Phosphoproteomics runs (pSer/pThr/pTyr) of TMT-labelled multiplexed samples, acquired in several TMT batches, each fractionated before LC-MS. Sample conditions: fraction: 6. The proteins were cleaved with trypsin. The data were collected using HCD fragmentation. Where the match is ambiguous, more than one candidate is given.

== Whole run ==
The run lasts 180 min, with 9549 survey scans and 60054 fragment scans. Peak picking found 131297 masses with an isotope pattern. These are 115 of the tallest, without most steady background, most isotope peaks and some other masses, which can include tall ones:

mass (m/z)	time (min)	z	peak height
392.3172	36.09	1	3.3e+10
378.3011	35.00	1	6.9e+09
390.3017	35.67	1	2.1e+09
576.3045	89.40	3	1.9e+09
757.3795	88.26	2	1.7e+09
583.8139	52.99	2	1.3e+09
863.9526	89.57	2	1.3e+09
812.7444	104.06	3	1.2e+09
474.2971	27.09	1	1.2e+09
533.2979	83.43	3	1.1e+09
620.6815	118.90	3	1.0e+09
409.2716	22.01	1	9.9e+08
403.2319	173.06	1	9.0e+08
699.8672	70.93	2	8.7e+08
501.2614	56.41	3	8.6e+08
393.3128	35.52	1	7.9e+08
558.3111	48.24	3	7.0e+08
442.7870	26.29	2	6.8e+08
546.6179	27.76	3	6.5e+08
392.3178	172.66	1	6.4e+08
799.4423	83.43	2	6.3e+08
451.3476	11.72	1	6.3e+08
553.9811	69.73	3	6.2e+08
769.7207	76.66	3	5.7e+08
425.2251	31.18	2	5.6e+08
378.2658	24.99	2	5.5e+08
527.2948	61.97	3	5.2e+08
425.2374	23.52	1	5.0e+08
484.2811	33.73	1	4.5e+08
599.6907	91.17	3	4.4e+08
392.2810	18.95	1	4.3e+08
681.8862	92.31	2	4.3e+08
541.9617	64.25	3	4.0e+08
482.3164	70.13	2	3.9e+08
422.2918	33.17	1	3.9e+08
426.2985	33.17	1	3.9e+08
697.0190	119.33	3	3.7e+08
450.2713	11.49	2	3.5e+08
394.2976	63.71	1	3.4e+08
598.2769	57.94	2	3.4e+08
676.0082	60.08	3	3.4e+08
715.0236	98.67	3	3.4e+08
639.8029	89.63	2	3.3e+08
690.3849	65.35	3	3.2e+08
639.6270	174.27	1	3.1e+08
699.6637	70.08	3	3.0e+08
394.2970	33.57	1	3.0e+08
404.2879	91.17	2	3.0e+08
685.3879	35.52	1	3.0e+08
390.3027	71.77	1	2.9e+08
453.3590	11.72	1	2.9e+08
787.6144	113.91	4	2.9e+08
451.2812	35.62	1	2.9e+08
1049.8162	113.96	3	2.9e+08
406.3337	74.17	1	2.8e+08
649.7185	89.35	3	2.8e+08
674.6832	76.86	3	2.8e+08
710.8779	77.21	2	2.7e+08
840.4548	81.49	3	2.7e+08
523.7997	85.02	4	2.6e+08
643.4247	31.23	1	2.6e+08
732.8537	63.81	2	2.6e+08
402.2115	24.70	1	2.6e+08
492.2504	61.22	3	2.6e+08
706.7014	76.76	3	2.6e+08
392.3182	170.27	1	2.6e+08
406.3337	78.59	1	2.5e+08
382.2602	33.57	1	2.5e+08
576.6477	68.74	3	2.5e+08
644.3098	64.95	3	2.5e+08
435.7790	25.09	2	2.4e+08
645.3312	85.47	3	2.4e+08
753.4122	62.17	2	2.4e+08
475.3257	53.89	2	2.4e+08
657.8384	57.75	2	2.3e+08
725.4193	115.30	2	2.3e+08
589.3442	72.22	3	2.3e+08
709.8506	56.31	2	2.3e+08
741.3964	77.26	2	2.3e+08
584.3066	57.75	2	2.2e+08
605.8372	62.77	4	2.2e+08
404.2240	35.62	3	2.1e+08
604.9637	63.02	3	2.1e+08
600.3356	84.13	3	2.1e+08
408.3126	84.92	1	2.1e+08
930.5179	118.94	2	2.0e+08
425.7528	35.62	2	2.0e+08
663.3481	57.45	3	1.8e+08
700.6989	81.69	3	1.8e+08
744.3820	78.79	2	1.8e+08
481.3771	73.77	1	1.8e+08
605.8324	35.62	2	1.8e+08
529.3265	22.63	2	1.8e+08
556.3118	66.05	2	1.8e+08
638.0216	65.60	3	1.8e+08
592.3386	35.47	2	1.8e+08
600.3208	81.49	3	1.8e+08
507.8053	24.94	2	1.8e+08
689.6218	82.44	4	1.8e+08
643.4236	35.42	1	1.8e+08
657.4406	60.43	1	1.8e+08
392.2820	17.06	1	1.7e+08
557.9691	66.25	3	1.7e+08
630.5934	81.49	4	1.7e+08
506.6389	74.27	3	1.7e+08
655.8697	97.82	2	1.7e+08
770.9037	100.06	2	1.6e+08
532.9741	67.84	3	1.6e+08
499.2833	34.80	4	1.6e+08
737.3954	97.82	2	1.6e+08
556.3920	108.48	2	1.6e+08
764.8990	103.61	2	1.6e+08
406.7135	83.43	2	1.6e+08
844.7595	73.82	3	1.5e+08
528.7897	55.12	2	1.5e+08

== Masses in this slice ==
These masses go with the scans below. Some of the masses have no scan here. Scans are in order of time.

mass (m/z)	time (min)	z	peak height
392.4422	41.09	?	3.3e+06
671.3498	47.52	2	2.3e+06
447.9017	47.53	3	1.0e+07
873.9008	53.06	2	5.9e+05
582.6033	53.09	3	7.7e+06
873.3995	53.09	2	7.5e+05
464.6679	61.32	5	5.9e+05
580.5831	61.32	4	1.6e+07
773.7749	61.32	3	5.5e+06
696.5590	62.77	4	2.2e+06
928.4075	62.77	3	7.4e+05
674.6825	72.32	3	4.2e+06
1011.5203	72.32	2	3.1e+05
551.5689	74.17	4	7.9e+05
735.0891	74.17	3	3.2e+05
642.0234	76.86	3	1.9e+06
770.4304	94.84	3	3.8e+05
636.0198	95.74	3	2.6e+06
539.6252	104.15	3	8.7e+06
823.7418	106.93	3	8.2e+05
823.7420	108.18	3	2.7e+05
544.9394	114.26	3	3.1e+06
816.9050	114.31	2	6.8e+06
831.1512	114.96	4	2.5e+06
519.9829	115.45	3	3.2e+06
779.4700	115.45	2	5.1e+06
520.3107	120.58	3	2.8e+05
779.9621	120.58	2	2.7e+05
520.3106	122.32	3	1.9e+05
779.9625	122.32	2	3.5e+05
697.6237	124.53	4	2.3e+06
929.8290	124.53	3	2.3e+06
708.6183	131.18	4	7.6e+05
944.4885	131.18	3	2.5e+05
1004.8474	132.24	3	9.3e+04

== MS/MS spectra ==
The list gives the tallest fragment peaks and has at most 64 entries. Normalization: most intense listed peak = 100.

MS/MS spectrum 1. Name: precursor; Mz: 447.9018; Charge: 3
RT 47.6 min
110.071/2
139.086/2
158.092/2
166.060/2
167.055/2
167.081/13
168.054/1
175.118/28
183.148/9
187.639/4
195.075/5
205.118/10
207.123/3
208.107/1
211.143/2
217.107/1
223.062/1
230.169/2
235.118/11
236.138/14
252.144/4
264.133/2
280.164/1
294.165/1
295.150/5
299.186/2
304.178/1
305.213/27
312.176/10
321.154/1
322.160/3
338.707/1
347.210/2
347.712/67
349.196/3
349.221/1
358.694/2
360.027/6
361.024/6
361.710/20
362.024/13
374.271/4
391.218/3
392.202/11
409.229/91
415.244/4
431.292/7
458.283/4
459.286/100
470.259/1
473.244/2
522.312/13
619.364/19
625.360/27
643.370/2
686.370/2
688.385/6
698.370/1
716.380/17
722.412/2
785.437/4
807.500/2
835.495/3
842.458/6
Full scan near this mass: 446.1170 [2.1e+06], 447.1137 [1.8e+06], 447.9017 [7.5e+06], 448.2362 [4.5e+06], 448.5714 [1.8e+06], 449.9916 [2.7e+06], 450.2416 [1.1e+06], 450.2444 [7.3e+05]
Candidate: [+304.2071]-PGPS[+79.9663]PLPHR, probability 99%
Marked peaks: 110.071 -> H immonium; 158.092 -> y1-17; 175.118 -> y1; 183.148 -> int PL-28; 205.118 -> y3^2; 207.123 -> int PH-28; 211.143 -> int PL; 235.118 -> int PH; 294.165 -> y2-18; 295.150 -> y2-17; 305.213 -> cleaved tag; 312.176 -> y2; 374.271 -> a1; 391.218 -> y3-18; 392.202 -> y3-17; 409.229 -> y3; 415.244 -> prec-98^3; 431.292 -> a2; 459.286 -> b2; 522.312 -> y4; 619.364 -> y5; 625.360 -> b4-98; 688.385 -> y6-98; 722.412 -> b5-98; 785.437 -> y7-98; 835.495 -> b6-98; 842.458 -> y8-98

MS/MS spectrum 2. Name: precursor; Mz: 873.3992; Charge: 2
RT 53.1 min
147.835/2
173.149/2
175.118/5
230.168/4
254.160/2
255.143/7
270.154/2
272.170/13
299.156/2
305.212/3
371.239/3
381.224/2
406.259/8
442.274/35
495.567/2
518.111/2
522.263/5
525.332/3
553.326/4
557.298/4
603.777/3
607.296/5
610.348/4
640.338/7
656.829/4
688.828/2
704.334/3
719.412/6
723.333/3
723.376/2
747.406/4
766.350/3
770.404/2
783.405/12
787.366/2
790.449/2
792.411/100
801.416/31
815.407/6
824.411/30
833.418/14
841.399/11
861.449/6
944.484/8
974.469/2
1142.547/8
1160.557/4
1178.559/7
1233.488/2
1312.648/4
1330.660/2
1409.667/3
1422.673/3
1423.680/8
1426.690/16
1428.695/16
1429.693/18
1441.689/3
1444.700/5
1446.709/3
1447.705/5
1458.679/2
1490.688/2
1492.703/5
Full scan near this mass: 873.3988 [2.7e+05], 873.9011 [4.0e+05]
Candidate: [+304.2071]-TFGHNT[+79.9663]M[+15.9949]DAVPR, probability 99%
Marked peaks: 175.118 -> y1; 254.160 -> y2-18; 255.143 -> y2-17; 272.170 -> y2; 305.212 -> cleaved tag; 371.239 -> y3; 406.259 -> b1; 442.274 -> y4; 525.332 -> a2; 553.326 -> b2; 557.298 -> y5; 603.777 -> b8-98^2; 610.348 -> b3; 640.338 -> y6-64; 688.828 -> b10-98^2; 704.334 -> y6; 719.412 -> a4; 747.406 -> b4; 787.366 -> y7-98; 824.411 -> prec-98^2; 841.399 -> prec-64^2; 861.449 -> b5; 944.484 -> b6-98

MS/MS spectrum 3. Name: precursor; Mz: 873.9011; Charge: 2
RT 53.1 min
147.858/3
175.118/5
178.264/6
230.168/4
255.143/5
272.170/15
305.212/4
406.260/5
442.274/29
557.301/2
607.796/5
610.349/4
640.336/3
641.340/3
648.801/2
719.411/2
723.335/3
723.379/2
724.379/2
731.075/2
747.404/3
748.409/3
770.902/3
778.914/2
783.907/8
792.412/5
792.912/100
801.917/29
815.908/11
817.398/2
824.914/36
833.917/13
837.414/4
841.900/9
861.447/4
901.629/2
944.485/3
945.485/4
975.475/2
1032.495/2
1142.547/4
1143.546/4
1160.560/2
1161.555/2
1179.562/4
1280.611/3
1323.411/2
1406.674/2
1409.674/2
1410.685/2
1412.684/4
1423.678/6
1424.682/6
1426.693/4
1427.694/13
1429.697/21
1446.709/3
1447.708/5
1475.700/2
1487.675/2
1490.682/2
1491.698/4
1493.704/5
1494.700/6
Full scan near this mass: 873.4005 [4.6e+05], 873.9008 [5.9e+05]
Candidate: [+304.2071]-TFGHNT[+79.9663]M[+15.9949]DAVPR via the M+1 peak, probability 99%
Marked peaks: 175.118 -> y1; 255.143 -> y2-17; 272.170 -> y2; 305.212 -> cleaved tag; 406.260 -> b1; 442.274 -> y4; 557.301 -> y5; 610.349 -> b3; 640.336 -> y6-64; 641.340 -> y6-64 M+1; 719.411 -> a4; 747.404 -> b4; 748.409 -> b4 M+1; 861.447 -> b5; 944.485 -> b6-98; 945.485 -> b6-98 M+1

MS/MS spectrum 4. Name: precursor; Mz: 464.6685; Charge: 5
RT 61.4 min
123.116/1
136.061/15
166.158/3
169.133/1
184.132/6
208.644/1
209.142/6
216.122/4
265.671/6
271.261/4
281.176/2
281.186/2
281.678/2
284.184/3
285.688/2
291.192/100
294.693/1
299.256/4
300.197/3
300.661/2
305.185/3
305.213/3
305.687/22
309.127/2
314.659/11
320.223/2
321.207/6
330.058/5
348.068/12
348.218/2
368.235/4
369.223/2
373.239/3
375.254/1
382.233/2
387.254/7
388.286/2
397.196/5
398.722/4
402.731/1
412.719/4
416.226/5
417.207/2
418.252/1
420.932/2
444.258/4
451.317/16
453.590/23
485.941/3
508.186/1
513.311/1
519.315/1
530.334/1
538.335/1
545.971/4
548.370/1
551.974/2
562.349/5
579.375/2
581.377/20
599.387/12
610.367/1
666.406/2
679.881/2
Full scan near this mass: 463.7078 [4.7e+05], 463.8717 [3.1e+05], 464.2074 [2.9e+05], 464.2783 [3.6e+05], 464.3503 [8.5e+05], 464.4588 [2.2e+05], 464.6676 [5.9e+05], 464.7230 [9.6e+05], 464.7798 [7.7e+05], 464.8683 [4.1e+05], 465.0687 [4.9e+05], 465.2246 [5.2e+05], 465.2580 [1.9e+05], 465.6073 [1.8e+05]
Candidate: [+304.2071]-RS[+79.9663]PVPARPLPPTSQK[+304.2071], probability 98%
Marked peaks: 265.671 -> b2-98^2; 281.678 -> y2-17^2; 305.213 -> cleaved tag; 314.659 -> b2^2; 412.719 -> b4^2; 451.317 -> y1; 453.590 -> b9^3; 485.941 -> b10^3; 530.334 -> b2-98; 551.974 -> b12^3; 562.349 -> y2-17; 579.375 -> y2; 666.406 -> y3; 679.881 -> b9^2

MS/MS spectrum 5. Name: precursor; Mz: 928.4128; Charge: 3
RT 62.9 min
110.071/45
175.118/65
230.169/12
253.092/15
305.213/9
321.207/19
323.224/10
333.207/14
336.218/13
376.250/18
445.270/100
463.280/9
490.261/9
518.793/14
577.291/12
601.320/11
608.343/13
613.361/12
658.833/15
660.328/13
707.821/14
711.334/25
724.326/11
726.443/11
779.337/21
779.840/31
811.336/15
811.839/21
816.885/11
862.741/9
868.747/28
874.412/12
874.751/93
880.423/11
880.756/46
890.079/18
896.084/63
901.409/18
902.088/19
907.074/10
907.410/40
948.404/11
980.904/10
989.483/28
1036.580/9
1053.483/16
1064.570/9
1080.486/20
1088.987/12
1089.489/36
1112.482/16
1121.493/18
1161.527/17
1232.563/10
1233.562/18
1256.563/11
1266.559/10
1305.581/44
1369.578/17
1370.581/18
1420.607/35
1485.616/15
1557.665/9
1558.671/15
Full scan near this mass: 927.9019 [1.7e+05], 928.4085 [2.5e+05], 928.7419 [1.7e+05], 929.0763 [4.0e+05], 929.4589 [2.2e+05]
Candidate: [+304.2071]-AS[+79.9663]PALGSGHHDGSGDSLEM[+15.9949]SSLDR, probability 95%
Marked peaks: 110.071 -> H immonium; 175.118 -> y1; 305.213 -> cleaved tag; 376.250 -> b1; 445.270 -> b2-98; 490.261 -> y4; 577.291 -> y5; 601.320 -> b10-98^2; 613.361 -> b4-98; 658.833 -> b11-98^2; 660.328 -> y6-64; 707.821 -> b11^2; 711.334 -> b4; 724.326 -> y6; 726.443 -> b5-98; 779.337 -> y15-64^2; 779.840 -> b13^2; 811.336 -> y15^2; 811.839 -> y15^2 M+1; 816.885 -> b15-98^2; 907.074 -> prec-64^3; 989.483 -> y9-64; 1053.483 -> y9; 1064.570 -> b9-98; 1112.482 -> y22-17^2; 1161.527 -> y11-64; 1305.581 -> y13-64; 1369.578 -> y13; 1370.581 -> y13 M+1; 1420.607 -> y14-64; 1557.665 -> y15-64; 1558.671 -> y15-64 M+1

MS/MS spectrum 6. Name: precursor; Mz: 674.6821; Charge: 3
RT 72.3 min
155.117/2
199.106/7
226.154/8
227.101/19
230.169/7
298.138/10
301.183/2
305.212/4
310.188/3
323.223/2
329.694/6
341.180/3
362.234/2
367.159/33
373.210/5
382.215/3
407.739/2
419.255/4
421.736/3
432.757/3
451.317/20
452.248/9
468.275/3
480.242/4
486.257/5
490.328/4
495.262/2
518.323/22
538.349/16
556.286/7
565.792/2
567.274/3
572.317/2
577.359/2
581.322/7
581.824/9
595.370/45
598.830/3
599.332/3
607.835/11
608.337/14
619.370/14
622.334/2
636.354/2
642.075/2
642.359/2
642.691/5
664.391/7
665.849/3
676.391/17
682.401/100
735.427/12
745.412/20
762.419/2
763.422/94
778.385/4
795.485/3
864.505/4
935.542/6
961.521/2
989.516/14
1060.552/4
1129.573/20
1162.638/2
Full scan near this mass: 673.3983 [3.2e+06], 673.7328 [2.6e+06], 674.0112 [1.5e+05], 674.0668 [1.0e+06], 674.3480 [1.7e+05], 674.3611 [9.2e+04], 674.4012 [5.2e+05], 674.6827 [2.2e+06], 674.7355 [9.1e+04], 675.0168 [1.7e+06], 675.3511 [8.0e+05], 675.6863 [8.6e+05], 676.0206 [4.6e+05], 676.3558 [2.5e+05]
Candidate: [+304.2071]-GGVTGSPEAS[+79.9663]ISGSK[+304.2071], probability 99%
Marked peaks: 199.106 -> int PE-28; 227.101 -> int PE; 298.138 -> int PEA; 305.212 -> cleaved tag; 362.234 -> b1; 419.255 -> b2; 432.757 -> y6-98^2; 451.317 -> y1; 468.275 -> y7-98^2; 490.328 -> a3; 518.323 -> b3; 538.349 -> y2; 577.359 -> y3-18; 581.322 -> y9-98^2; 581.824 -> y9-98^2 M+1; 595.370 -> y3; 619.370 -> b4; 664.391 -> y4-18; 676.391 -> b5; 682.401 -> y4; 735.427 -> a6; 745.412 -> b6-18; 763.422 -> b6; 795.485 -> y5; 864.505 -> y6-98; 935.542 -> y7-98; 961.521 -> a8; 989.516 -> b8; 1060.552 -> b9; 1129.573 -> b10-98

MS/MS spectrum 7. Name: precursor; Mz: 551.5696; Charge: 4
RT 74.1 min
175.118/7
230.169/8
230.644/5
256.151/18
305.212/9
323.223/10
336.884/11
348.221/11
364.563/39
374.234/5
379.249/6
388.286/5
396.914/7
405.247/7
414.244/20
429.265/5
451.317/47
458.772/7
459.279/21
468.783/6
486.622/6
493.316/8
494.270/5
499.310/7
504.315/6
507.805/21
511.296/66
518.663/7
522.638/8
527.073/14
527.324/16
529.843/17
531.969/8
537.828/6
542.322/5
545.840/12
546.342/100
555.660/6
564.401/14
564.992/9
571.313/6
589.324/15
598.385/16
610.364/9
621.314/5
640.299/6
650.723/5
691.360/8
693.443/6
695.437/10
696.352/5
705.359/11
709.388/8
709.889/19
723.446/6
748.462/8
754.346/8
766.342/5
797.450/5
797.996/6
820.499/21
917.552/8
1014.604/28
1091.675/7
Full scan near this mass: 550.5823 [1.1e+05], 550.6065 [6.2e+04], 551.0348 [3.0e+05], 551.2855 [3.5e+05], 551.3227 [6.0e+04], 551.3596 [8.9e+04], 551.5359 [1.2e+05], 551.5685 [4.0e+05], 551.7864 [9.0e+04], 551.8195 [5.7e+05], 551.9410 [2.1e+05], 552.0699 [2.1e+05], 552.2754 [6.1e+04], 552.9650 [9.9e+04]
Candidate: [+304.2071]-RK[+304.2071]DT[+79.9663]PPPLVPPAAR, probability 98%
Marked peaks: 175.118 -> y1; 256.151 -> y5^2; 305.212 -> cleaved tag; 336.884 -> b3^3; 405.247 -> int PPPL; 414.244 -> y4; 459.279 -> y9^2; 494.270 -> b7^3; 504.315 -> int PPPLV; 507.805 -> y10^2; 511.296 -> y5; 527.073 -> prec-98^4; 527.324 -> prec-98^4 M+1; 531.969 -> b8^3; 546.342 -> b4-98^2; 564.992 -> b9^3; 610.364 -> y6; 723.446 -> y7; 748.462 -> b8-98^2; 797.450 -> b8^2; 797.996 -> b9-98^2; 820.499 -> y8; 917.552 -> y9; 1014.604 -> y10; 1091.675 -> b4-98

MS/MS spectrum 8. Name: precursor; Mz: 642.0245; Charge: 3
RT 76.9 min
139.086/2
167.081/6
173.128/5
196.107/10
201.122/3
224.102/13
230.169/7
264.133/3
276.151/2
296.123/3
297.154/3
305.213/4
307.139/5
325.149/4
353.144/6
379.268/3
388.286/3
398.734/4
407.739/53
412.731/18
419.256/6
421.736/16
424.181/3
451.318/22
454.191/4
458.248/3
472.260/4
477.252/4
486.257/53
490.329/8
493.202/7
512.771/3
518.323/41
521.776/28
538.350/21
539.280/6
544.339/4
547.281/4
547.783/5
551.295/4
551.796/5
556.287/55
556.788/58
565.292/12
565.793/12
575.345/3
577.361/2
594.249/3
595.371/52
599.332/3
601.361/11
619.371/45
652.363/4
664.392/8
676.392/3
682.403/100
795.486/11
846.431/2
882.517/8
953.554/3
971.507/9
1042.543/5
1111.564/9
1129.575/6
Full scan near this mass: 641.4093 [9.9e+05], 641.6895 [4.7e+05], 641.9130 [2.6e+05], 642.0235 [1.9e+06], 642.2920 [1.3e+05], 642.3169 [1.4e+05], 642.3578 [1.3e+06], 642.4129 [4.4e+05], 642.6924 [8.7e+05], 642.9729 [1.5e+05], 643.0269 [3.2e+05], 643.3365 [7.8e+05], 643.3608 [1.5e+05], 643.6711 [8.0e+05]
Relative to scan 6, this peptide measures about 97.97 Da lighter. Recurring here: that scan's b3, b4, b5, y1, y2, y3, y4 and y5.
Candidate: [+304.2071]-GGVTGS[-18.0106]PEASISGSK[+304.2071], probability 85%
Marked peaks: 139.086 -> int S[-18.0106]P-28; 167.081 -> int S[-18.0106]P; 173.128 -> int VT-28; 201.122 -> int VT; 224.102 -> int GS[-18.0106]P; 296.123 -> int S[-18.0106]PE; 305.213 -> cleaved tag; 325.149 -> int TGS[-18.0106]P; 353.144 -> int GS[-18.0106]PE; 419.256 -> b2; 451.318 -> y1; 490.329 -> a3; 518.323 -> b3; 538.350 -> y2; 577.361 -> y3-18; 595.371 -> y3; 601.361 -> b4-18; 619.371 -> b4; 664.392 -> y4-18; 676.392 -> b5; 682.403 -> y4; 795.486 -> y5; 882.517 -> y6; 953.554 -> y7; 971.507 -> b8; 1042.543 -> b9; 1111.564 -> b10-18; 1129.575 -> b10

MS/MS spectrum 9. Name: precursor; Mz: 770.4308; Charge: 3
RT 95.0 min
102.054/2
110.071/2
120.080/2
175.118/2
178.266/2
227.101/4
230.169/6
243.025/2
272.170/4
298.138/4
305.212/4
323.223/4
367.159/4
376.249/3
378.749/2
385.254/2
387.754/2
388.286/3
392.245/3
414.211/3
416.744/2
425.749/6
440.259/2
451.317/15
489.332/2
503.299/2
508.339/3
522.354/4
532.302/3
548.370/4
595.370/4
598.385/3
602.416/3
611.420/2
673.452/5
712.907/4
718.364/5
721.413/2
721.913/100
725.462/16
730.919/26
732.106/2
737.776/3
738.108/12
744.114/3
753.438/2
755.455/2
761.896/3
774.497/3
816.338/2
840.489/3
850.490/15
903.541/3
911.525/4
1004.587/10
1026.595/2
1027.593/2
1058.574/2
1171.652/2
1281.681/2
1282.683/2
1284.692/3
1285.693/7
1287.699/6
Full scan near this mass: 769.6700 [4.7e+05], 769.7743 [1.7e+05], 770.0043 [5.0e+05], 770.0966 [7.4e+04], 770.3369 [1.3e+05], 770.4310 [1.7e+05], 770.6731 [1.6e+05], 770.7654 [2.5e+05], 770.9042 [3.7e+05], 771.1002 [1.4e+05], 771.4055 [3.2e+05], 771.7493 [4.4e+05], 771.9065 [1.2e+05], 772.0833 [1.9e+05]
Candidate: [+304.2071]-ALLATETPEASAPGTSGK[+304.2071], probability 99%
Marked peaks: 102.054 -> E immonium; 298.138 -> int PEA; 305.212 -> cleaved tag; 376.249 -> b1; 416.744 -> y6-18^2; 425.749 -> y6^2; 451.317 -> y1; 489.332 -> b2; 508.339 -> y2; 595.370 -> y3; 602.416 -> b3; 673.452 -> b4; 753.438 -> y5; 774.497 -> b5; 850.490 -> y6; 903.541 -> b6; 1004.587 -> b7

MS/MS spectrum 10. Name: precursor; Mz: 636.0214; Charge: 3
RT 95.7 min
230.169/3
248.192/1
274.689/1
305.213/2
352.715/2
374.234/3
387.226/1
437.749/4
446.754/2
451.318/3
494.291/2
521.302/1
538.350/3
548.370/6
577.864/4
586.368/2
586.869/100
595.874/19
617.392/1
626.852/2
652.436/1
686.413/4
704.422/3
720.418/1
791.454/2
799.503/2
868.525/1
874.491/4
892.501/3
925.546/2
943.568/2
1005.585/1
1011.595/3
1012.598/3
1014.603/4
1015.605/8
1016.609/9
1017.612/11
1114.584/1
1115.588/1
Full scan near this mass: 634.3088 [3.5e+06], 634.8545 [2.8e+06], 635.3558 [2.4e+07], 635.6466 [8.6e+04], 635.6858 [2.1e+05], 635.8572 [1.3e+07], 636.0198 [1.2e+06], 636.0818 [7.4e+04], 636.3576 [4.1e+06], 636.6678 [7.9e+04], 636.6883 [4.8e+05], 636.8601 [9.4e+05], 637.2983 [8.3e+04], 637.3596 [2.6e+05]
Candidate: [+304.2071]-ALSGSATLVSS[+79.9663]PK[+304.2071], probability 80% or [+304.2071]-ALSGSATLVS[+79.9663]SPK[+304.2071], probability 20%
The fragments leave the site open.
Marked peaks (best match): 274.689 -> y2^2; 305.213 -> cleaved tag; 352.715 -> y4-98^2; 451.318 -> y1; 548.370 -> y2; 617.392 -> y3-98; 704.422 -> y4-98; 720.418 -> b5; 791.454 -> b6; 874.491 -> b7-18; 892.501 -> b7; 1005.585 -> b8; 1017.612 -> y7-98; 1115.588 -> y7

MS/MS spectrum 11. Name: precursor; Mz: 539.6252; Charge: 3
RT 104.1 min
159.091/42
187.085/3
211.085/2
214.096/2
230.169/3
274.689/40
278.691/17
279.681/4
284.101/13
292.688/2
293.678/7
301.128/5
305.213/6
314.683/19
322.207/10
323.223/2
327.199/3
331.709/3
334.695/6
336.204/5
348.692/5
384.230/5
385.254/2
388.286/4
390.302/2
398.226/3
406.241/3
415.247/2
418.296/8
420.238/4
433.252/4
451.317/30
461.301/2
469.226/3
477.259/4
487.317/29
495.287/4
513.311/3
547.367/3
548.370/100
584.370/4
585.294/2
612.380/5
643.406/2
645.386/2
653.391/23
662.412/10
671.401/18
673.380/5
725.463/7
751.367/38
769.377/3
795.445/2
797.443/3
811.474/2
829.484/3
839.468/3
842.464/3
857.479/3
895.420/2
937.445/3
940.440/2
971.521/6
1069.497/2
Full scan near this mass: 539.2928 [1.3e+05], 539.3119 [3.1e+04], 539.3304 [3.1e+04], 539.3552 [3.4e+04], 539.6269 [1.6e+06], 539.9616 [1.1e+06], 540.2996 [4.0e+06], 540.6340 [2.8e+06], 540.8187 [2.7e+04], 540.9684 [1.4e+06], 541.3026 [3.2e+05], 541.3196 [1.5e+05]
Candidate: [+304.2071]-LS[+79.9663]PSWNPK[+304.2071], probability 99%
Marked peaks: 159.091 -> W immonium; 274.689 -> y2^2; 301.128 -> int WN; 305.213 -> cleaved tag; 331.709 -> y3^2; 390.302 -> a1; 418.296 -> b1; 451.317 -> y1; 487.317 -> b2-98; 548.370 -> y2; 584.370 -> b3-98; 585.294 -> b2; 645.386 -> y3-17; 662.412 -> y3; 671.401 -> b4-98; 751.367 -> b4-18; 769.377 -> b4; 857.479 -> b5-98; 937.445 -> b5-18; 971.521 -> b6-98; 1069.497 -> b6

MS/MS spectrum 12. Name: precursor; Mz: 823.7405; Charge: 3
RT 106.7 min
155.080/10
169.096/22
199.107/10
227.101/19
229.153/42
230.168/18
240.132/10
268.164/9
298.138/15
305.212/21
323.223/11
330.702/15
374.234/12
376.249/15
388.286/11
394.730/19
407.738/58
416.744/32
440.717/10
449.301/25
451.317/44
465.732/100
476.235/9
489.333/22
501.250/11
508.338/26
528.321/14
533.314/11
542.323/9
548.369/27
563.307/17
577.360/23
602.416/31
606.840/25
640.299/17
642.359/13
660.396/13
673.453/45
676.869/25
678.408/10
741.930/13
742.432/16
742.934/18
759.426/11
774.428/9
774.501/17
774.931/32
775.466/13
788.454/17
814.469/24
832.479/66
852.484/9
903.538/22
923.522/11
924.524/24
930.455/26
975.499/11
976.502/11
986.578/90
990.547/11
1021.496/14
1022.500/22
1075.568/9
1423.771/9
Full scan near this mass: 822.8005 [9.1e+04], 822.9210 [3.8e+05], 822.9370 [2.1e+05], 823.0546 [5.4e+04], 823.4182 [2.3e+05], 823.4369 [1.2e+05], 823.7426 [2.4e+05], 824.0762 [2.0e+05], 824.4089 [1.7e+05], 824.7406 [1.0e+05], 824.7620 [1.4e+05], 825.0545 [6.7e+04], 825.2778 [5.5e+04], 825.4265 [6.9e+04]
Relative to scan 9, this peptide measures about 159.93 Da heavier. Shared peaks include scan 9's b1, b2, b3, b4, b5, b6, y1 and y2.
Candidate: [+304.2071]-ALLATET[+79.9663]PEASAPGTS[+79.9663]GK[+304.2071], probability 90% or [+304.2071]-ALLATET[+79.9663]PEASAPGT[+79.9663]SGK[+304.2071], probability 5%
The fragments leave the site open.
Marked peaks (best match): 155.080 -> int PG; 169.096 -> int AP; 199.107 -> int PE-28; 227.101 -> int PE; 298.138 -> int PEA; 305.212 -> cleaved tag; 376.249 -> b1; 416.744 -> y6-98^2; 451.317 -> y1; 465.732 -> y6^2; 489.333 -> b2; 501.250 -> y7^2; 508.338 -> y2; 577.360 -> y3-98; 602.416 -> b3; 673.453 -> b4; 678.408 -> y4-98; 774.501 -> b5; 832.479 -> y6-98; 903.538 -> b6; 930.455 -> y6; 986.578 -> b7-98; 990.547 -> y8-98

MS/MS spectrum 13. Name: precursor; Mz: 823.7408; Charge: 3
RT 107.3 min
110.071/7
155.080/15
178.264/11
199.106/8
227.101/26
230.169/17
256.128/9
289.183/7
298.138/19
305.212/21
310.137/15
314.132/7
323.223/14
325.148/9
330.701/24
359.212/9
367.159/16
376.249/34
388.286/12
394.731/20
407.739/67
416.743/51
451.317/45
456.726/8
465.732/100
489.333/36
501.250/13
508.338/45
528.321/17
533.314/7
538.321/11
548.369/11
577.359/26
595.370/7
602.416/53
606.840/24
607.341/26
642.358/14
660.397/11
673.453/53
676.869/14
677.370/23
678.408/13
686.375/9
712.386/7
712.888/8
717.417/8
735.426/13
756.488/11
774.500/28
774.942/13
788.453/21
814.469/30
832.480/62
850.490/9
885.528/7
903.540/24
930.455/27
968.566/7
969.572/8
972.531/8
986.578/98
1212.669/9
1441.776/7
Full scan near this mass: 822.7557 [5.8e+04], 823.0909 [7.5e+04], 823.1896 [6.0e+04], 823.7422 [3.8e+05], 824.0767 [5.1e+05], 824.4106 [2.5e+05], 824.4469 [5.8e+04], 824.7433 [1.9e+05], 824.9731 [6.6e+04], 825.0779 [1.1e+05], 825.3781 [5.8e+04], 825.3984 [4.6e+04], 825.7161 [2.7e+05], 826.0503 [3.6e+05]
Same precursor as scan 12. The peaks in common include that scan's b4, b5, b6, y1, y2, y6, y6^2 and y7^2.
Candidate: [+304.2071]-ALLATET[+79.9663]PEASAPGTS[+79.9663]GK[+304.2071], probability 75% or [+304.2071]-ALLATET[+79.9663]PEASAPGT[+79.9663]SGK[+304.2071], probability 25%
The fragments leave the site open.
Marked peaks (best match): 155.080 -> int PG; 199.106 -> int PE-28; 227.101 -> int PE; 256.128 -> int SAP; 289.183 -> y3-98^2; 298.138 -> int PEA; 305.212 -> cleaved tag; 376.249 -> b1; 416.743 -> y6-98^2; 451.317 -> y1; 456.726 -> y6-18^2; 465.732 -> y6^2; 489.333 -> b2; 501.250 -> y7^2; 508.338 -> y2; 577.359 -> y3-98; 602.416 -> b3; 673.453 -> b4; 678.408 -> y4-98; 735.426 -> y5-98; 756.488 -> b5-18; 774.500 -> b5; 832.480 -> y6-98; 885.528 -> b6-18; 903.540 -> b6; 930.455 -> y6; 986.578 -> b7-98; 1212.669 -> b9-98; 1441.776 -> b12-98

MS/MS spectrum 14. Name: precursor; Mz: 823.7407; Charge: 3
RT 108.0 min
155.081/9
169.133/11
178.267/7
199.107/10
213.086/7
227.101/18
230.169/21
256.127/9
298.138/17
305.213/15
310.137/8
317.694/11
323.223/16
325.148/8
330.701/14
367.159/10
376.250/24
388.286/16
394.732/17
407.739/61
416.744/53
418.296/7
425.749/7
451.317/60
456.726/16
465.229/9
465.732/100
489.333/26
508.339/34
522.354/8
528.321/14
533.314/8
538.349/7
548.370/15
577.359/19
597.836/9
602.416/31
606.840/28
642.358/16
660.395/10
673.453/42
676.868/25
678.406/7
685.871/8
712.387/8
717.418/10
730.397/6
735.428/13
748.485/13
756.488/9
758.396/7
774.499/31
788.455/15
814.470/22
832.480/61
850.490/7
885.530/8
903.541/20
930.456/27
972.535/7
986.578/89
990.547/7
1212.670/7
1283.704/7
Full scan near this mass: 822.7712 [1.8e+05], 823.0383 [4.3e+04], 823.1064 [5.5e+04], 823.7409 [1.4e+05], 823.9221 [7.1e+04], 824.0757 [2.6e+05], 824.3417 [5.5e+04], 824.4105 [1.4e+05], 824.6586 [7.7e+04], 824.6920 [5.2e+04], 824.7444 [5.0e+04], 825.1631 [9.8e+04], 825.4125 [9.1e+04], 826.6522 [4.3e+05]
Same precursor as scan 12. Shared peaks include scan 12's b3, b4, b5, b6, y1, y2, y6 and y6^2.
Candidate: [+304.2071]-ALLATET[+79.9663]PEASAPGTS[+79.9663]GK[+304.2071], probability 90% or [+304.2071]-ALLATET[+79.9663]PEASAPGT[+79.9663]SGK[+304.2071], probability 5%
The fragments leave the site open.
Marked peaks (best match): 155.081 -> int PG; 199.107 -> int PE-28; 227.101 -> int PE; 256.127 -> int SAP; 298.138 -> int PEA; 305.213 -> cleaved tag; 376.250 -> b1; 416.744 -> y6-98^2; 451.317 -> y1; 456.726 -> y6-18^2; 465.732 -> y6^2; 489.333 -> b2; 508.339 -> y2; 577.359 -> y3-98; 602.416 -> b3; 673.453 -> b4; 678.406 -> y4-98; 735.428 -> y5-98; 756.488 -> b5-18; 774.499 -> b5; 832.480 -> y6-98; 885.530 -> b6-18; 903.541 -> b6; 930.456 -> y6; 986.578 -> b7-98; 990.547 -> y8-98; 1212.670 -> b9-98; 1283.704 -> b10-98

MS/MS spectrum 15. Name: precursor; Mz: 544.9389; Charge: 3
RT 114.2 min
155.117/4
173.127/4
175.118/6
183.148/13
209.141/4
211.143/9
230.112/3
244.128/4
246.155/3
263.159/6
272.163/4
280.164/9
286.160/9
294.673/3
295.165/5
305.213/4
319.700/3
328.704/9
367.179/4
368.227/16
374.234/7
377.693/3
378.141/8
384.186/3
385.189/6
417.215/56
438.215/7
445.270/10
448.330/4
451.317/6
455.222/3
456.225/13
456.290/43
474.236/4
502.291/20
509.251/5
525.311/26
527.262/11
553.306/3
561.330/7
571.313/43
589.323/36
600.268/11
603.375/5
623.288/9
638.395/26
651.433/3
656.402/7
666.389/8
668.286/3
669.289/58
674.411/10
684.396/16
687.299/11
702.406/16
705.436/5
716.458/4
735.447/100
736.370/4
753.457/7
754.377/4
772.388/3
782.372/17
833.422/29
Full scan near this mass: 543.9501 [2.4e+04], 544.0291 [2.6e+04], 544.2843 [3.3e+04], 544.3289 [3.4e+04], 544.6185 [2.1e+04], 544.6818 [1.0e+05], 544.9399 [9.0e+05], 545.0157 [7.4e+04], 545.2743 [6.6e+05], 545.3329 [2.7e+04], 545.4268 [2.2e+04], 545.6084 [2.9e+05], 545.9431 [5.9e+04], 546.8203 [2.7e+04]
Candidate: [+304.2071]-S[+79.9663]AGSIPLS[+79.9663]PLAR, probability 98%
Marked peaks: 175.118 -> y1; 183.148 -> int IP-28; 211.143 -> int IP; 246.155 -> y2; 263.159 -> y5-98^2; 305.213 -> cleaved tag; 319.700 -> y6-98^2; 368.227 -> y7-98^2; 378.141 -> int PLS[+79.9663]; 417.215 -> y7^2; 445.270 -> b2-98; 456.290 -> y4; 502.291 -> b3-98; 525.311 -> y5-98; 589.323 -> b4-98; 600.268 -> b3; 623.288 -> y5; 638.395 -> y6-98; 669.289 -> b4-18; 687.299 -> b4; 702.406 -> b5-98; 735.447 -> y7-98; 736.370 -> y6; 782.372 -> b5-18; 833.422 -> y7

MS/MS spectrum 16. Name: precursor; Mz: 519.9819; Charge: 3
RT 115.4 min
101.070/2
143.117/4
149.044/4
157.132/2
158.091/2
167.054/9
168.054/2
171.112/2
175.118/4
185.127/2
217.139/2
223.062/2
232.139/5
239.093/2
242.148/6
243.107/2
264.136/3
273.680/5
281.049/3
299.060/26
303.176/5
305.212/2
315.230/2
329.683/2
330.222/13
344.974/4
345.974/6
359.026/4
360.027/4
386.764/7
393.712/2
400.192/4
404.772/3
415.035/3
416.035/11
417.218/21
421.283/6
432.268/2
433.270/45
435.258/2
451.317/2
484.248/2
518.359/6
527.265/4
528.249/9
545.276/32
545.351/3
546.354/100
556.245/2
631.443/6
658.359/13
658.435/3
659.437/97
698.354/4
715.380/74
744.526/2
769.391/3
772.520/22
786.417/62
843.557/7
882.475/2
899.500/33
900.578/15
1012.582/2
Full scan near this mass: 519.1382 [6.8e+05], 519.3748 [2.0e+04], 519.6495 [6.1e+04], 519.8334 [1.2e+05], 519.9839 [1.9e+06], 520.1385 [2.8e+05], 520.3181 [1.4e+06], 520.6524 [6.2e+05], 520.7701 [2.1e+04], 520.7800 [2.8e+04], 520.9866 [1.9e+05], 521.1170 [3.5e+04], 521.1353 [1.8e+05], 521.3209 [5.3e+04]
Candidate: [+304.2071]-QLLLAGLQNAGR, probability 99%
Marked peaks: 101.070 -> Q immonium; 143.117 -> int GL-28; 157.132 -> int LA-28; 158.091 -> y1-17; 171.112 -> int GL; 175.118 -> y1; 185.127 -> int LA; 232.139 -> y2; 242.148 -> int LQ; 243.107 -> int QN; 303.176 -> y3; 305.212 -> cleaved tag; 329.683 -> y6^2; 393.712 -> y8^2; 400.192 -> y4-17; 417.218 -> y4; 433.270 -> b1; 518.359 -> a2; 528.249 -> y5-17; 545.276 -> y5; 546.354 -> b2; 631.443 -> a3; 658.359 -> y6; 659.437 -> b3; 698.354 -> y7-17; 715.380 -> y7; 744.526 -> a4; 769.391 -> y8-17; 772.520 -> b4; 786.417 -> y8; 843.557 -> b5; 882.475 -> y9-17; 899.500 -> y9; 900.578 -> b6; 1012.582 -> y10

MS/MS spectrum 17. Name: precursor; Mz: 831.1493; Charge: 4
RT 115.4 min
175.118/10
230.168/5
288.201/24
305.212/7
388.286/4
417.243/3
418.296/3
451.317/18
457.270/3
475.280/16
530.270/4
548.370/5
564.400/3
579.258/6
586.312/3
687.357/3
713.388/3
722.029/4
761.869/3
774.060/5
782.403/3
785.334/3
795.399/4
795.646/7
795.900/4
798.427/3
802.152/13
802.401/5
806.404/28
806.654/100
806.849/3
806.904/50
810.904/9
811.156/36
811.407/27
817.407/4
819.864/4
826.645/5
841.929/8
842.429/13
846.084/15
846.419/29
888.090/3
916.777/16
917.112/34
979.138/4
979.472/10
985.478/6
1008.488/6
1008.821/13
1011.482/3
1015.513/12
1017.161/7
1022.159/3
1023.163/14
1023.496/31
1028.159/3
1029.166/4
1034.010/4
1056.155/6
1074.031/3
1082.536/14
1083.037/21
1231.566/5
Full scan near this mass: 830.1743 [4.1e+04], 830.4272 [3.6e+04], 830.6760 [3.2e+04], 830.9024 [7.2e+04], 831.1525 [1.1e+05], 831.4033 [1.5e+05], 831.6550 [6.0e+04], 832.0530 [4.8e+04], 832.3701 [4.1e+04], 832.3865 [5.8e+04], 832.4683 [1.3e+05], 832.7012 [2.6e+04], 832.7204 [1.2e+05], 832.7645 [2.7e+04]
Candidate: [+304.2071]-TS[+79.9663]PDSERPPASEPVWERPWSVEEIR via the M+1 peak, probability 90% or [+304.2071]-T[+79.9663]SPDSERPPASEPVWERPWSVEEIR via the M+1 peak, probability 10%
The fragments leave the site open.
Marked peaks (best match): 175.118 -> y1; 288.201 -> y2; 305.212 -> cleaved tag; 417.243 -> y3; 475.280 -> b2-98; 530.270 -> b7-98^2; 579.258 -> b7^2; 586.312 -> y9^2; 687.357 -> b4-98; 722.029 -> y18^3; 774.060 -> y19^3; 785.334 -> b4; 806.404 -> prec-98^4; 806.654 -> prec-98^4 M+1; 806.904 -> prec-98^4 M+2; 819.864 -> b12^2; 826.645 -> prec-17^4; 841.929 -> y13^2; 842.429 -> y13^2 M+1; 846.084 -> y21^3; 846.419 -> y21^3 M+1; 916.777 -> y23^3; 917.112 -> y23^3 M+1; 985.478 -> y16^2; 1015.513 -> y8; 1034.010 -> y17^2; 1074.031 -> y18-17^2; 1082.536 -> y18^2; 1083.037 -> y18^2 M+1

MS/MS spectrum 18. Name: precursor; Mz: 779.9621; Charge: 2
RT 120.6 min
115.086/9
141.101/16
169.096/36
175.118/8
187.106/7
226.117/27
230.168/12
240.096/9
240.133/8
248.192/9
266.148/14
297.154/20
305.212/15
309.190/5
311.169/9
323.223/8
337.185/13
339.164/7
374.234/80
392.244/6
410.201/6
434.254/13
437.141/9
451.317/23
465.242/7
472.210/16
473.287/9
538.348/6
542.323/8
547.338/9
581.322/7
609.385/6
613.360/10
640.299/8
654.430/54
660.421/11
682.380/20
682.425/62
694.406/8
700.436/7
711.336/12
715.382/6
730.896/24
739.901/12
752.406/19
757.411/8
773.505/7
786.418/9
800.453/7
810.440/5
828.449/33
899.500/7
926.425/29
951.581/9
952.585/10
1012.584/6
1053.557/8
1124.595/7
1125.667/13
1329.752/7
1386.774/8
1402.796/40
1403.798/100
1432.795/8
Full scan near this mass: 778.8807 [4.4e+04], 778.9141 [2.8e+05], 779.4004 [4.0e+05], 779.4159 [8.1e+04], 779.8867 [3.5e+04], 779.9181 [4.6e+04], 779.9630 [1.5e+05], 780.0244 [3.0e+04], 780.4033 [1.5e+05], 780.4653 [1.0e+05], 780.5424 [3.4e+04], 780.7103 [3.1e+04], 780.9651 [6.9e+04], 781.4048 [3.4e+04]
Relative to scan 16, the neutral mass is about 0.99 Da heavier. Shared peaks include that scan's y1, y7, y8, y9 and y10. Moved by the same mass: scan 16's b1 to 434.254, b2 to 547.338, b3 to 660.421, b4 to 773.505.
Candidate: [+304.2071]-Q[+0.9840]LLLAGLQNAGR, probability 85%
Marked peaks: 175.118 -> y1; 305.212 -> cleaved tag; 434.254 -> b1; 547.338 -> b2; 660.421 -> b3; 715.382 -> y7; 773.505 -> b4; 786.418 -> y8; 899.500 -> y9; 1012.584 -> y10; 1125.667 -> y11

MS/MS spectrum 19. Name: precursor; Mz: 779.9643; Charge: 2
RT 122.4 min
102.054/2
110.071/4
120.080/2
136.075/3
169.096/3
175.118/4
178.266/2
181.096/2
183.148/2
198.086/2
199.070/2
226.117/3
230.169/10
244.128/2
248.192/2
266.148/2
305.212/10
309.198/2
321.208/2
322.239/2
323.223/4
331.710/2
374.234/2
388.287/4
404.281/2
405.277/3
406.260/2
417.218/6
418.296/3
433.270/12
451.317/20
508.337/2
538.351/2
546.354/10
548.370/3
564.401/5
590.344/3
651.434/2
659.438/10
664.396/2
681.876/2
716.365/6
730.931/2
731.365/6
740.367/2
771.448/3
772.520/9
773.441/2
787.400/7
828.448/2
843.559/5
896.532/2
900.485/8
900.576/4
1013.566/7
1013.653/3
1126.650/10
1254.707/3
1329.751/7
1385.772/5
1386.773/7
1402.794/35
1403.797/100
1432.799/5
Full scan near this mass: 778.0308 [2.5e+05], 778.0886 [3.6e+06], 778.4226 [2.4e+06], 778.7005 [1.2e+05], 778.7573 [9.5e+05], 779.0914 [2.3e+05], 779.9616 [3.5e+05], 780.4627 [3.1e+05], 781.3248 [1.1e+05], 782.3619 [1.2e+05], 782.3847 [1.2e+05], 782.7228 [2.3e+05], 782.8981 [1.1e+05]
Compared with scan 16, the neutral mass is about 0.99 Da heavier. The peaks in common include that scan's b1, b2, b3, b4, b5, b6, y1 and y4. Moved by the same mass: that scan's y7 to 716.365, y8 to 787.400, y9 to 900.485, y10 to 1013.566.
Candidate: [+304.2071]-QLLLAGLQ[+0.9840]NAGR, probability 98%
Marked peaks: 175.118 -> y1; 305.212 -> cleaved tag; 405.277 -> a1; 417.218 -> y4; 433.270 -> b1; 546.354 -> b2; 659.438 -> b3; 716.365 -> y7; 771.448 -> prec-17^2; 772.520 -> b4; 787.400 -> y8; 843.559 -> b5; 900.485 -> y9; 900.576 -> b6; 1013.566 -> y10; 1013.653 -> b7; 1126.650 -> y11

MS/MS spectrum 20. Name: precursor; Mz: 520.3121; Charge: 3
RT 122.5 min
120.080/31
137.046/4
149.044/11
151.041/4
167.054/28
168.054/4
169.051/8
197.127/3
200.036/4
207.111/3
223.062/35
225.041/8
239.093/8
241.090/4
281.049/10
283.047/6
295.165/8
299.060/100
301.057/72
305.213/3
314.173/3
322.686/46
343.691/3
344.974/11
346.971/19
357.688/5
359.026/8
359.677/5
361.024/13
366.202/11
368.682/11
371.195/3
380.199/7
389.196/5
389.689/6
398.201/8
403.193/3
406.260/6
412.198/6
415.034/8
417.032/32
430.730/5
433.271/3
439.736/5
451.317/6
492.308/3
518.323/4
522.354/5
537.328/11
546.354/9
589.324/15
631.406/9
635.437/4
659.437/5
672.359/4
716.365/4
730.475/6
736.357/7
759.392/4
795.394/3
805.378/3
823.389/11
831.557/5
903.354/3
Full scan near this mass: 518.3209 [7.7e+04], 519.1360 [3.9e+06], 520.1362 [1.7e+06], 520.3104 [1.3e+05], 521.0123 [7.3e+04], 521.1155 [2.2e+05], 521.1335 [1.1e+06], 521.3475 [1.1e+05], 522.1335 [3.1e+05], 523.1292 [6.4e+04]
Candidate: none found

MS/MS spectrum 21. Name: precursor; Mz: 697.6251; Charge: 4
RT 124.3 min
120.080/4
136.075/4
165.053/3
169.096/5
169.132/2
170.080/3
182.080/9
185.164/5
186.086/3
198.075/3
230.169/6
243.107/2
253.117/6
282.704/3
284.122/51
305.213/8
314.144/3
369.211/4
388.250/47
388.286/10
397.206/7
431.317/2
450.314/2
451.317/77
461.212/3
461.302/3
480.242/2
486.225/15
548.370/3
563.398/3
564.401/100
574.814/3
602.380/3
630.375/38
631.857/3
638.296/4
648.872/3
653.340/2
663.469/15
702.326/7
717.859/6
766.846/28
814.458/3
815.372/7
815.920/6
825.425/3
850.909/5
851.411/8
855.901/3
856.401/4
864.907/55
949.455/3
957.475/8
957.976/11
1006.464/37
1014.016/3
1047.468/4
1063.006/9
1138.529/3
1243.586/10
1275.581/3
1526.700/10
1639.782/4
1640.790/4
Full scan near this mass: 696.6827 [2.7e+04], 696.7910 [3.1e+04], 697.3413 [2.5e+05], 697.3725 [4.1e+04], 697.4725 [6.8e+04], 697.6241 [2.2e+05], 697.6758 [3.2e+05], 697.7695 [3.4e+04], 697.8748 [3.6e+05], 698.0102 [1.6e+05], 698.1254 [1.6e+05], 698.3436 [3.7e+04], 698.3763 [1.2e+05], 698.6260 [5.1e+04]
Candidate: [+304.2071]-T[+79.9663]PPDTELHQEPVPADLVLK[+304.2071], probability 99%
Marked peaks: 169.096 -> int PA; 282.704 -> y2^2; 284.122 -> int PAD; 305.213 -> cleaved tag; 397.206 -> int PADL; 451.317 -> y1; 480.242 -> int PVPAD; 486.225 -> b1; 564.401 -> y2; 638.296 -> b8^2; 653.340 -> b9-98^2; 663.469 -> y3; 702.326 -> b9^2; 717.859 -> b10-98^2; 766.846 -> b10^2; 815.372 -> b11^2; 815.920 -> b12-98^2; 855.901 -> b12-18^2; 856.401 -> b12-17^2; 864.907 -> b12^2; 957.475 -> b15-98^2; 957.976 -> b15-98^2 M+1; 1006.464 -> b15^2; 1014.016 -> b16-98^2; 1063.006 -> b16^2; 1138.529 -> b7; 1275.581 -> b8

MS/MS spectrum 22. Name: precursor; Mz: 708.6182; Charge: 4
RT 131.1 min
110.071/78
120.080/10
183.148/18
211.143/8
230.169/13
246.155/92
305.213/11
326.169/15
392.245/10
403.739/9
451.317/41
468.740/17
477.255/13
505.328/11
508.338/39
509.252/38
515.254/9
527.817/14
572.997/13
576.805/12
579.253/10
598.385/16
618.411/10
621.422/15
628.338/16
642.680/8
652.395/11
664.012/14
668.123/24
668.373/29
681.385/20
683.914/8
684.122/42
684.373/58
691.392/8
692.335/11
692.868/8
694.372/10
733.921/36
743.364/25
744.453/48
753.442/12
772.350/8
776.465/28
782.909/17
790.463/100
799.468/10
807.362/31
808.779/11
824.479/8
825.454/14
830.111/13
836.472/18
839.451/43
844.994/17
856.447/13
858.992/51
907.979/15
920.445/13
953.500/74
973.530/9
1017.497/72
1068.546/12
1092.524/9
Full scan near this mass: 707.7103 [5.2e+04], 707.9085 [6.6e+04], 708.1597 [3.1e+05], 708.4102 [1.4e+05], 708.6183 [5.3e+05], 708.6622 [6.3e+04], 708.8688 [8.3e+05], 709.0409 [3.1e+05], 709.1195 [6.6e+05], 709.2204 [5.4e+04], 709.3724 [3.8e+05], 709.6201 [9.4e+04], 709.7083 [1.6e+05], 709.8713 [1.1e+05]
Candidate: [+304.2071]-SIIGS[+79.9663]PGRPFPALHPLDIM[+15.9949]ADAR, probability 95%
Marked peaks: 110.071 -> H immonium; 120.080 -> F immonium; 183.148 -> int PL-28; 211.143 -> int PL; 246.155 -> y2; 305.213 -> cleaved tag; 326.169 -> int PLD; 392.245 -> b1; 477.255 -> y9-64^2; 505.328 -> b2; 509.252 -> y9^2; 515.254 -> y5-64; 527.817 -> b8-98^2; 576.805 -> b8^2; 579.253 -> y5; 618.411 -> b3; 628.338 -> y6-64; 664.012 -> y18^3; 684.122 -> prec-98^4; 684.373 -> prec-98^4 M+1; 692.335 -> y6; 733.921 -> b12-98^2; 743.364 -> y7-64; 744.453 -> b5-98; 782.909 -> b12^2; 790.463 -> b13-98^2; 807.362 -> y7; 839.451 -> b13^2; 856.447 -> y8-64; 858.992 -> b14-98^2; 907.979 -> b14^2; 920.445 -> y8; 953.500 -> y9-64; 1017.497 -> y9

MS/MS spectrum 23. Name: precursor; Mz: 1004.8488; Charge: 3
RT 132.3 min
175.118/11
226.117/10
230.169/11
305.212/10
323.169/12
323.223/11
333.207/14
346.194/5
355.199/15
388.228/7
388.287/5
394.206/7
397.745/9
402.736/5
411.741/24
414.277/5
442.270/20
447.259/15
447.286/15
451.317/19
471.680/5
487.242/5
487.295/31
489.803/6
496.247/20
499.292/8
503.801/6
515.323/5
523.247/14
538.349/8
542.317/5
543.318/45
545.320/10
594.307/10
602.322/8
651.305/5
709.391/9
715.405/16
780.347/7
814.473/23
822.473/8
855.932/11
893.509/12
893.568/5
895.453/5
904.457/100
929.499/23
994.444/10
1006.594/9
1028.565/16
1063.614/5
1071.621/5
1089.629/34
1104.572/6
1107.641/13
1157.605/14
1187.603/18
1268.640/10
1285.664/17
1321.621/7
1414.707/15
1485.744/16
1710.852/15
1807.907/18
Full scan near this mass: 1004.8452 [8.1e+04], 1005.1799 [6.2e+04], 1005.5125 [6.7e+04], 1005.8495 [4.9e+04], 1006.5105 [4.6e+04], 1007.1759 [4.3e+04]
Candidate: [+304.2071]-HTPS[+79.9663]LALTPPQAEQEVDVLDVNVR, probability 98%
Marked peaks: 175.118 -> y1; 226.117 -> int PQ; 305.212 -> cleaved tag; 323.169 -> int PPQ; 355.199 -> b4-98^2; 388.228 -> y3; 394.206 -> int PPQA; 411.741 -> b5-98^2; 414.277 -> a1; 442.270 -> b1; 447.259 -> b6-98^2; 487.242 -> b6-18^2; 487.295 -> y4; 496.247 -> b6^2; 503.801 -> b7-98^2; 515.323 -> a2; 523.247 -> int PPQAE; 543.318 -> b2; 594.307 -> b8-18^2; 602.322 -> y5; 651.305 -> int PPQAEQ; 709.391 -> b4-98; 715.405 -> y6; 814.473 -> y7; 822.473 -> b5-98; 855.932 -> y15^2; 893.509 -> b6-98; 895.453 -> y16-18^2; 904.457 -> y16^2; 929.499 -> y8; 1006.594 -> b7-98; 1028.565 -> y9; 1104.572 -> b7; 1107.641 -> b8-98; 1157.605 -> y10; 1187.603 -> b8-18; 1268.640 -> y11-17; 1285.664 -> y11; 1414.707 -> y12; 1485.744 -> y13; 1710.852 -> y15; 1807.907 -> y16

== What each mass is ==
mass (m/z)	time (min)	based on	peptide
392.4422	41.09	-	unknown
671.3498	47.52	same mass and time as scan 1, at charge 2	[+304.2071]-PGPS[+79.9663]PLPHR
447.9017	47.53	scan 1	[+304.2071]-PGPS[+79.9663]PLPHR
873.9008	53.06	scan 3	[+304.2071]-TFGHNT[+79.9663]M[+15.9949]DAVPR via the M+1 peak
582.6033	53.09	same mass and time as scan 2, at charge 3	[+304.2071]-TFGHNT[+79.9663]M[+15.9949]DAVPR
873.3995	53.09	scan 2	[+304.2071]-TFGHNT[+79.9663]M[+15.9949]DAVPR
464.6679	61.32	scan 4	[+304.2071]-RS[+79.9663]PVPARPLPPTSQK[+304.2071]
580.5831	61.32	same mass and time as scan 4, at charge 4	[+304.2071]-RS[+79.9663]PVPARPLPPTSQK[+304.2071]
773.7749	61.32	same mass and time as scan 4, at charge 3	[+304.2071]-RS[+79.9663]PVPARPLPPTSQK[+304.2071]
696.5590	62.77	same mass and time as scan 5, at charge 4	[+304.2071]-AS[+79.9663]PALGSGHHDGSGDSLEM[+15.9949]SSLDR
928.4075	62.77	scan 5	[+304.2071]-AS[+79.9663]PALGSGHHDGSGDSLEM[+15.9949]SSLDR
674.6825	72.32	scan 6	[+304.2071]-GGVTGSPEAS[+79.9663]ISGSK[+304.2071]
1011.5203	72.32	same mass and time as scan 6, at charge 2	[+304.2071]-GGVTGSPEAS[+79.9663]ISGSK[+304.2071]
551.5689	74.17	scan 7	[+304.2071]-RK[+304.2071]DT[+79.9663]PPPLVPPAAR
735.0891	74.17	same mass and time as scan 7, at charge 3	[+304.2071]-RK[+304.2071]DT[+79.9663]PPPLVPPAAR
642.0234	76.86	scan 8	[+304.2071]-GGVTGS[-18.0106]PEASISGSK[+304.2071]
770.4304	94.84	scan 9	[+304.2071]-ALLATETPEASAPGTSGK[+304.2071]
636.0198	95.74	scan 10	[+304.2071]-ALSGSATLVSS[+79.9663]PK[+304.2071] (site uncertain)
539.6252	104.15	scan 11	[+304.2071]-LS[+79.9663]PSWNPK[+304.2071]
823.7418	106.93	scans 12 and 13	[+304.2071]-ALLATET[+79.9663]PEASAPGTS[+79.9663]GK[+304.2071] (site uncertain)
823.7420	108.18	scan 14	[+304.2071]-ALLATET[+79.9663]PEASAPGTS[+79.9663]GK[+304.2071] (site uncertain)
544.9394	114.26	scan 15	[+304.2071]-S[+79.9663]AGSIPLS[+79.9663]PLAR
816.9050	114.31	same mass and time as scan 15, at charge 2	[+304.2071]-S[+79.9663]AGSIPLS[+79.9663]PLAR
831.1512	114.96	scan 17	[+304.2071]-TS[+79.9663]PDSERPPASEPVWERPWSVEEIR via the M+1 peak (site uncertain)
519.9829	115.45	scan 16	[+304.2071]-QLLLAGLQNAGR
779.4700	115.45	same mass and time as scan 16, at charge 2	[+304.2071]-QLLLAGLQNAGR
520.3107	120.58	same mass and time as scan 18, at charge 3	[+304.2071]-Q[+0.9840]LLLAGLQNAGR
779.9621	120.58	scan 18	[+304.2071]-Q[+0.9840]LLLAGLQNAGR
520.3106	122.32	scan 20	unknown
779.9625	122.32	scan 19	[+304.2071]-QLLLAGLQ[+0.9840]NAGR
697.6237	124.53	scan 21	[+304.2071]-T[+79.9663]PPDTELHQEPVPADLVLK[+304.2071]
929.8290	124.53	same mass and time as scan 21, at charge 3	[+304.2071]-T[+79.9663]PPDTELHQEPVPADLVLK[+304.2071]
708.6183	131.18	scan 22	[+304.2071]-SIIGS[+79.9663]PGRPFPALHPLDIM[+15.9949]ADAR
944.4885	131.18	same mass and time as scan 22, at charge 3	[+304.2071]-SIIGS[+79.9663]PGRPFPALHPLDIM[+15.9949]ADAR
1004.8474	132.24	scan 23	[+304.2071]-HTPS[+79.9663]LALTPPQAEQEVDVLDVNVR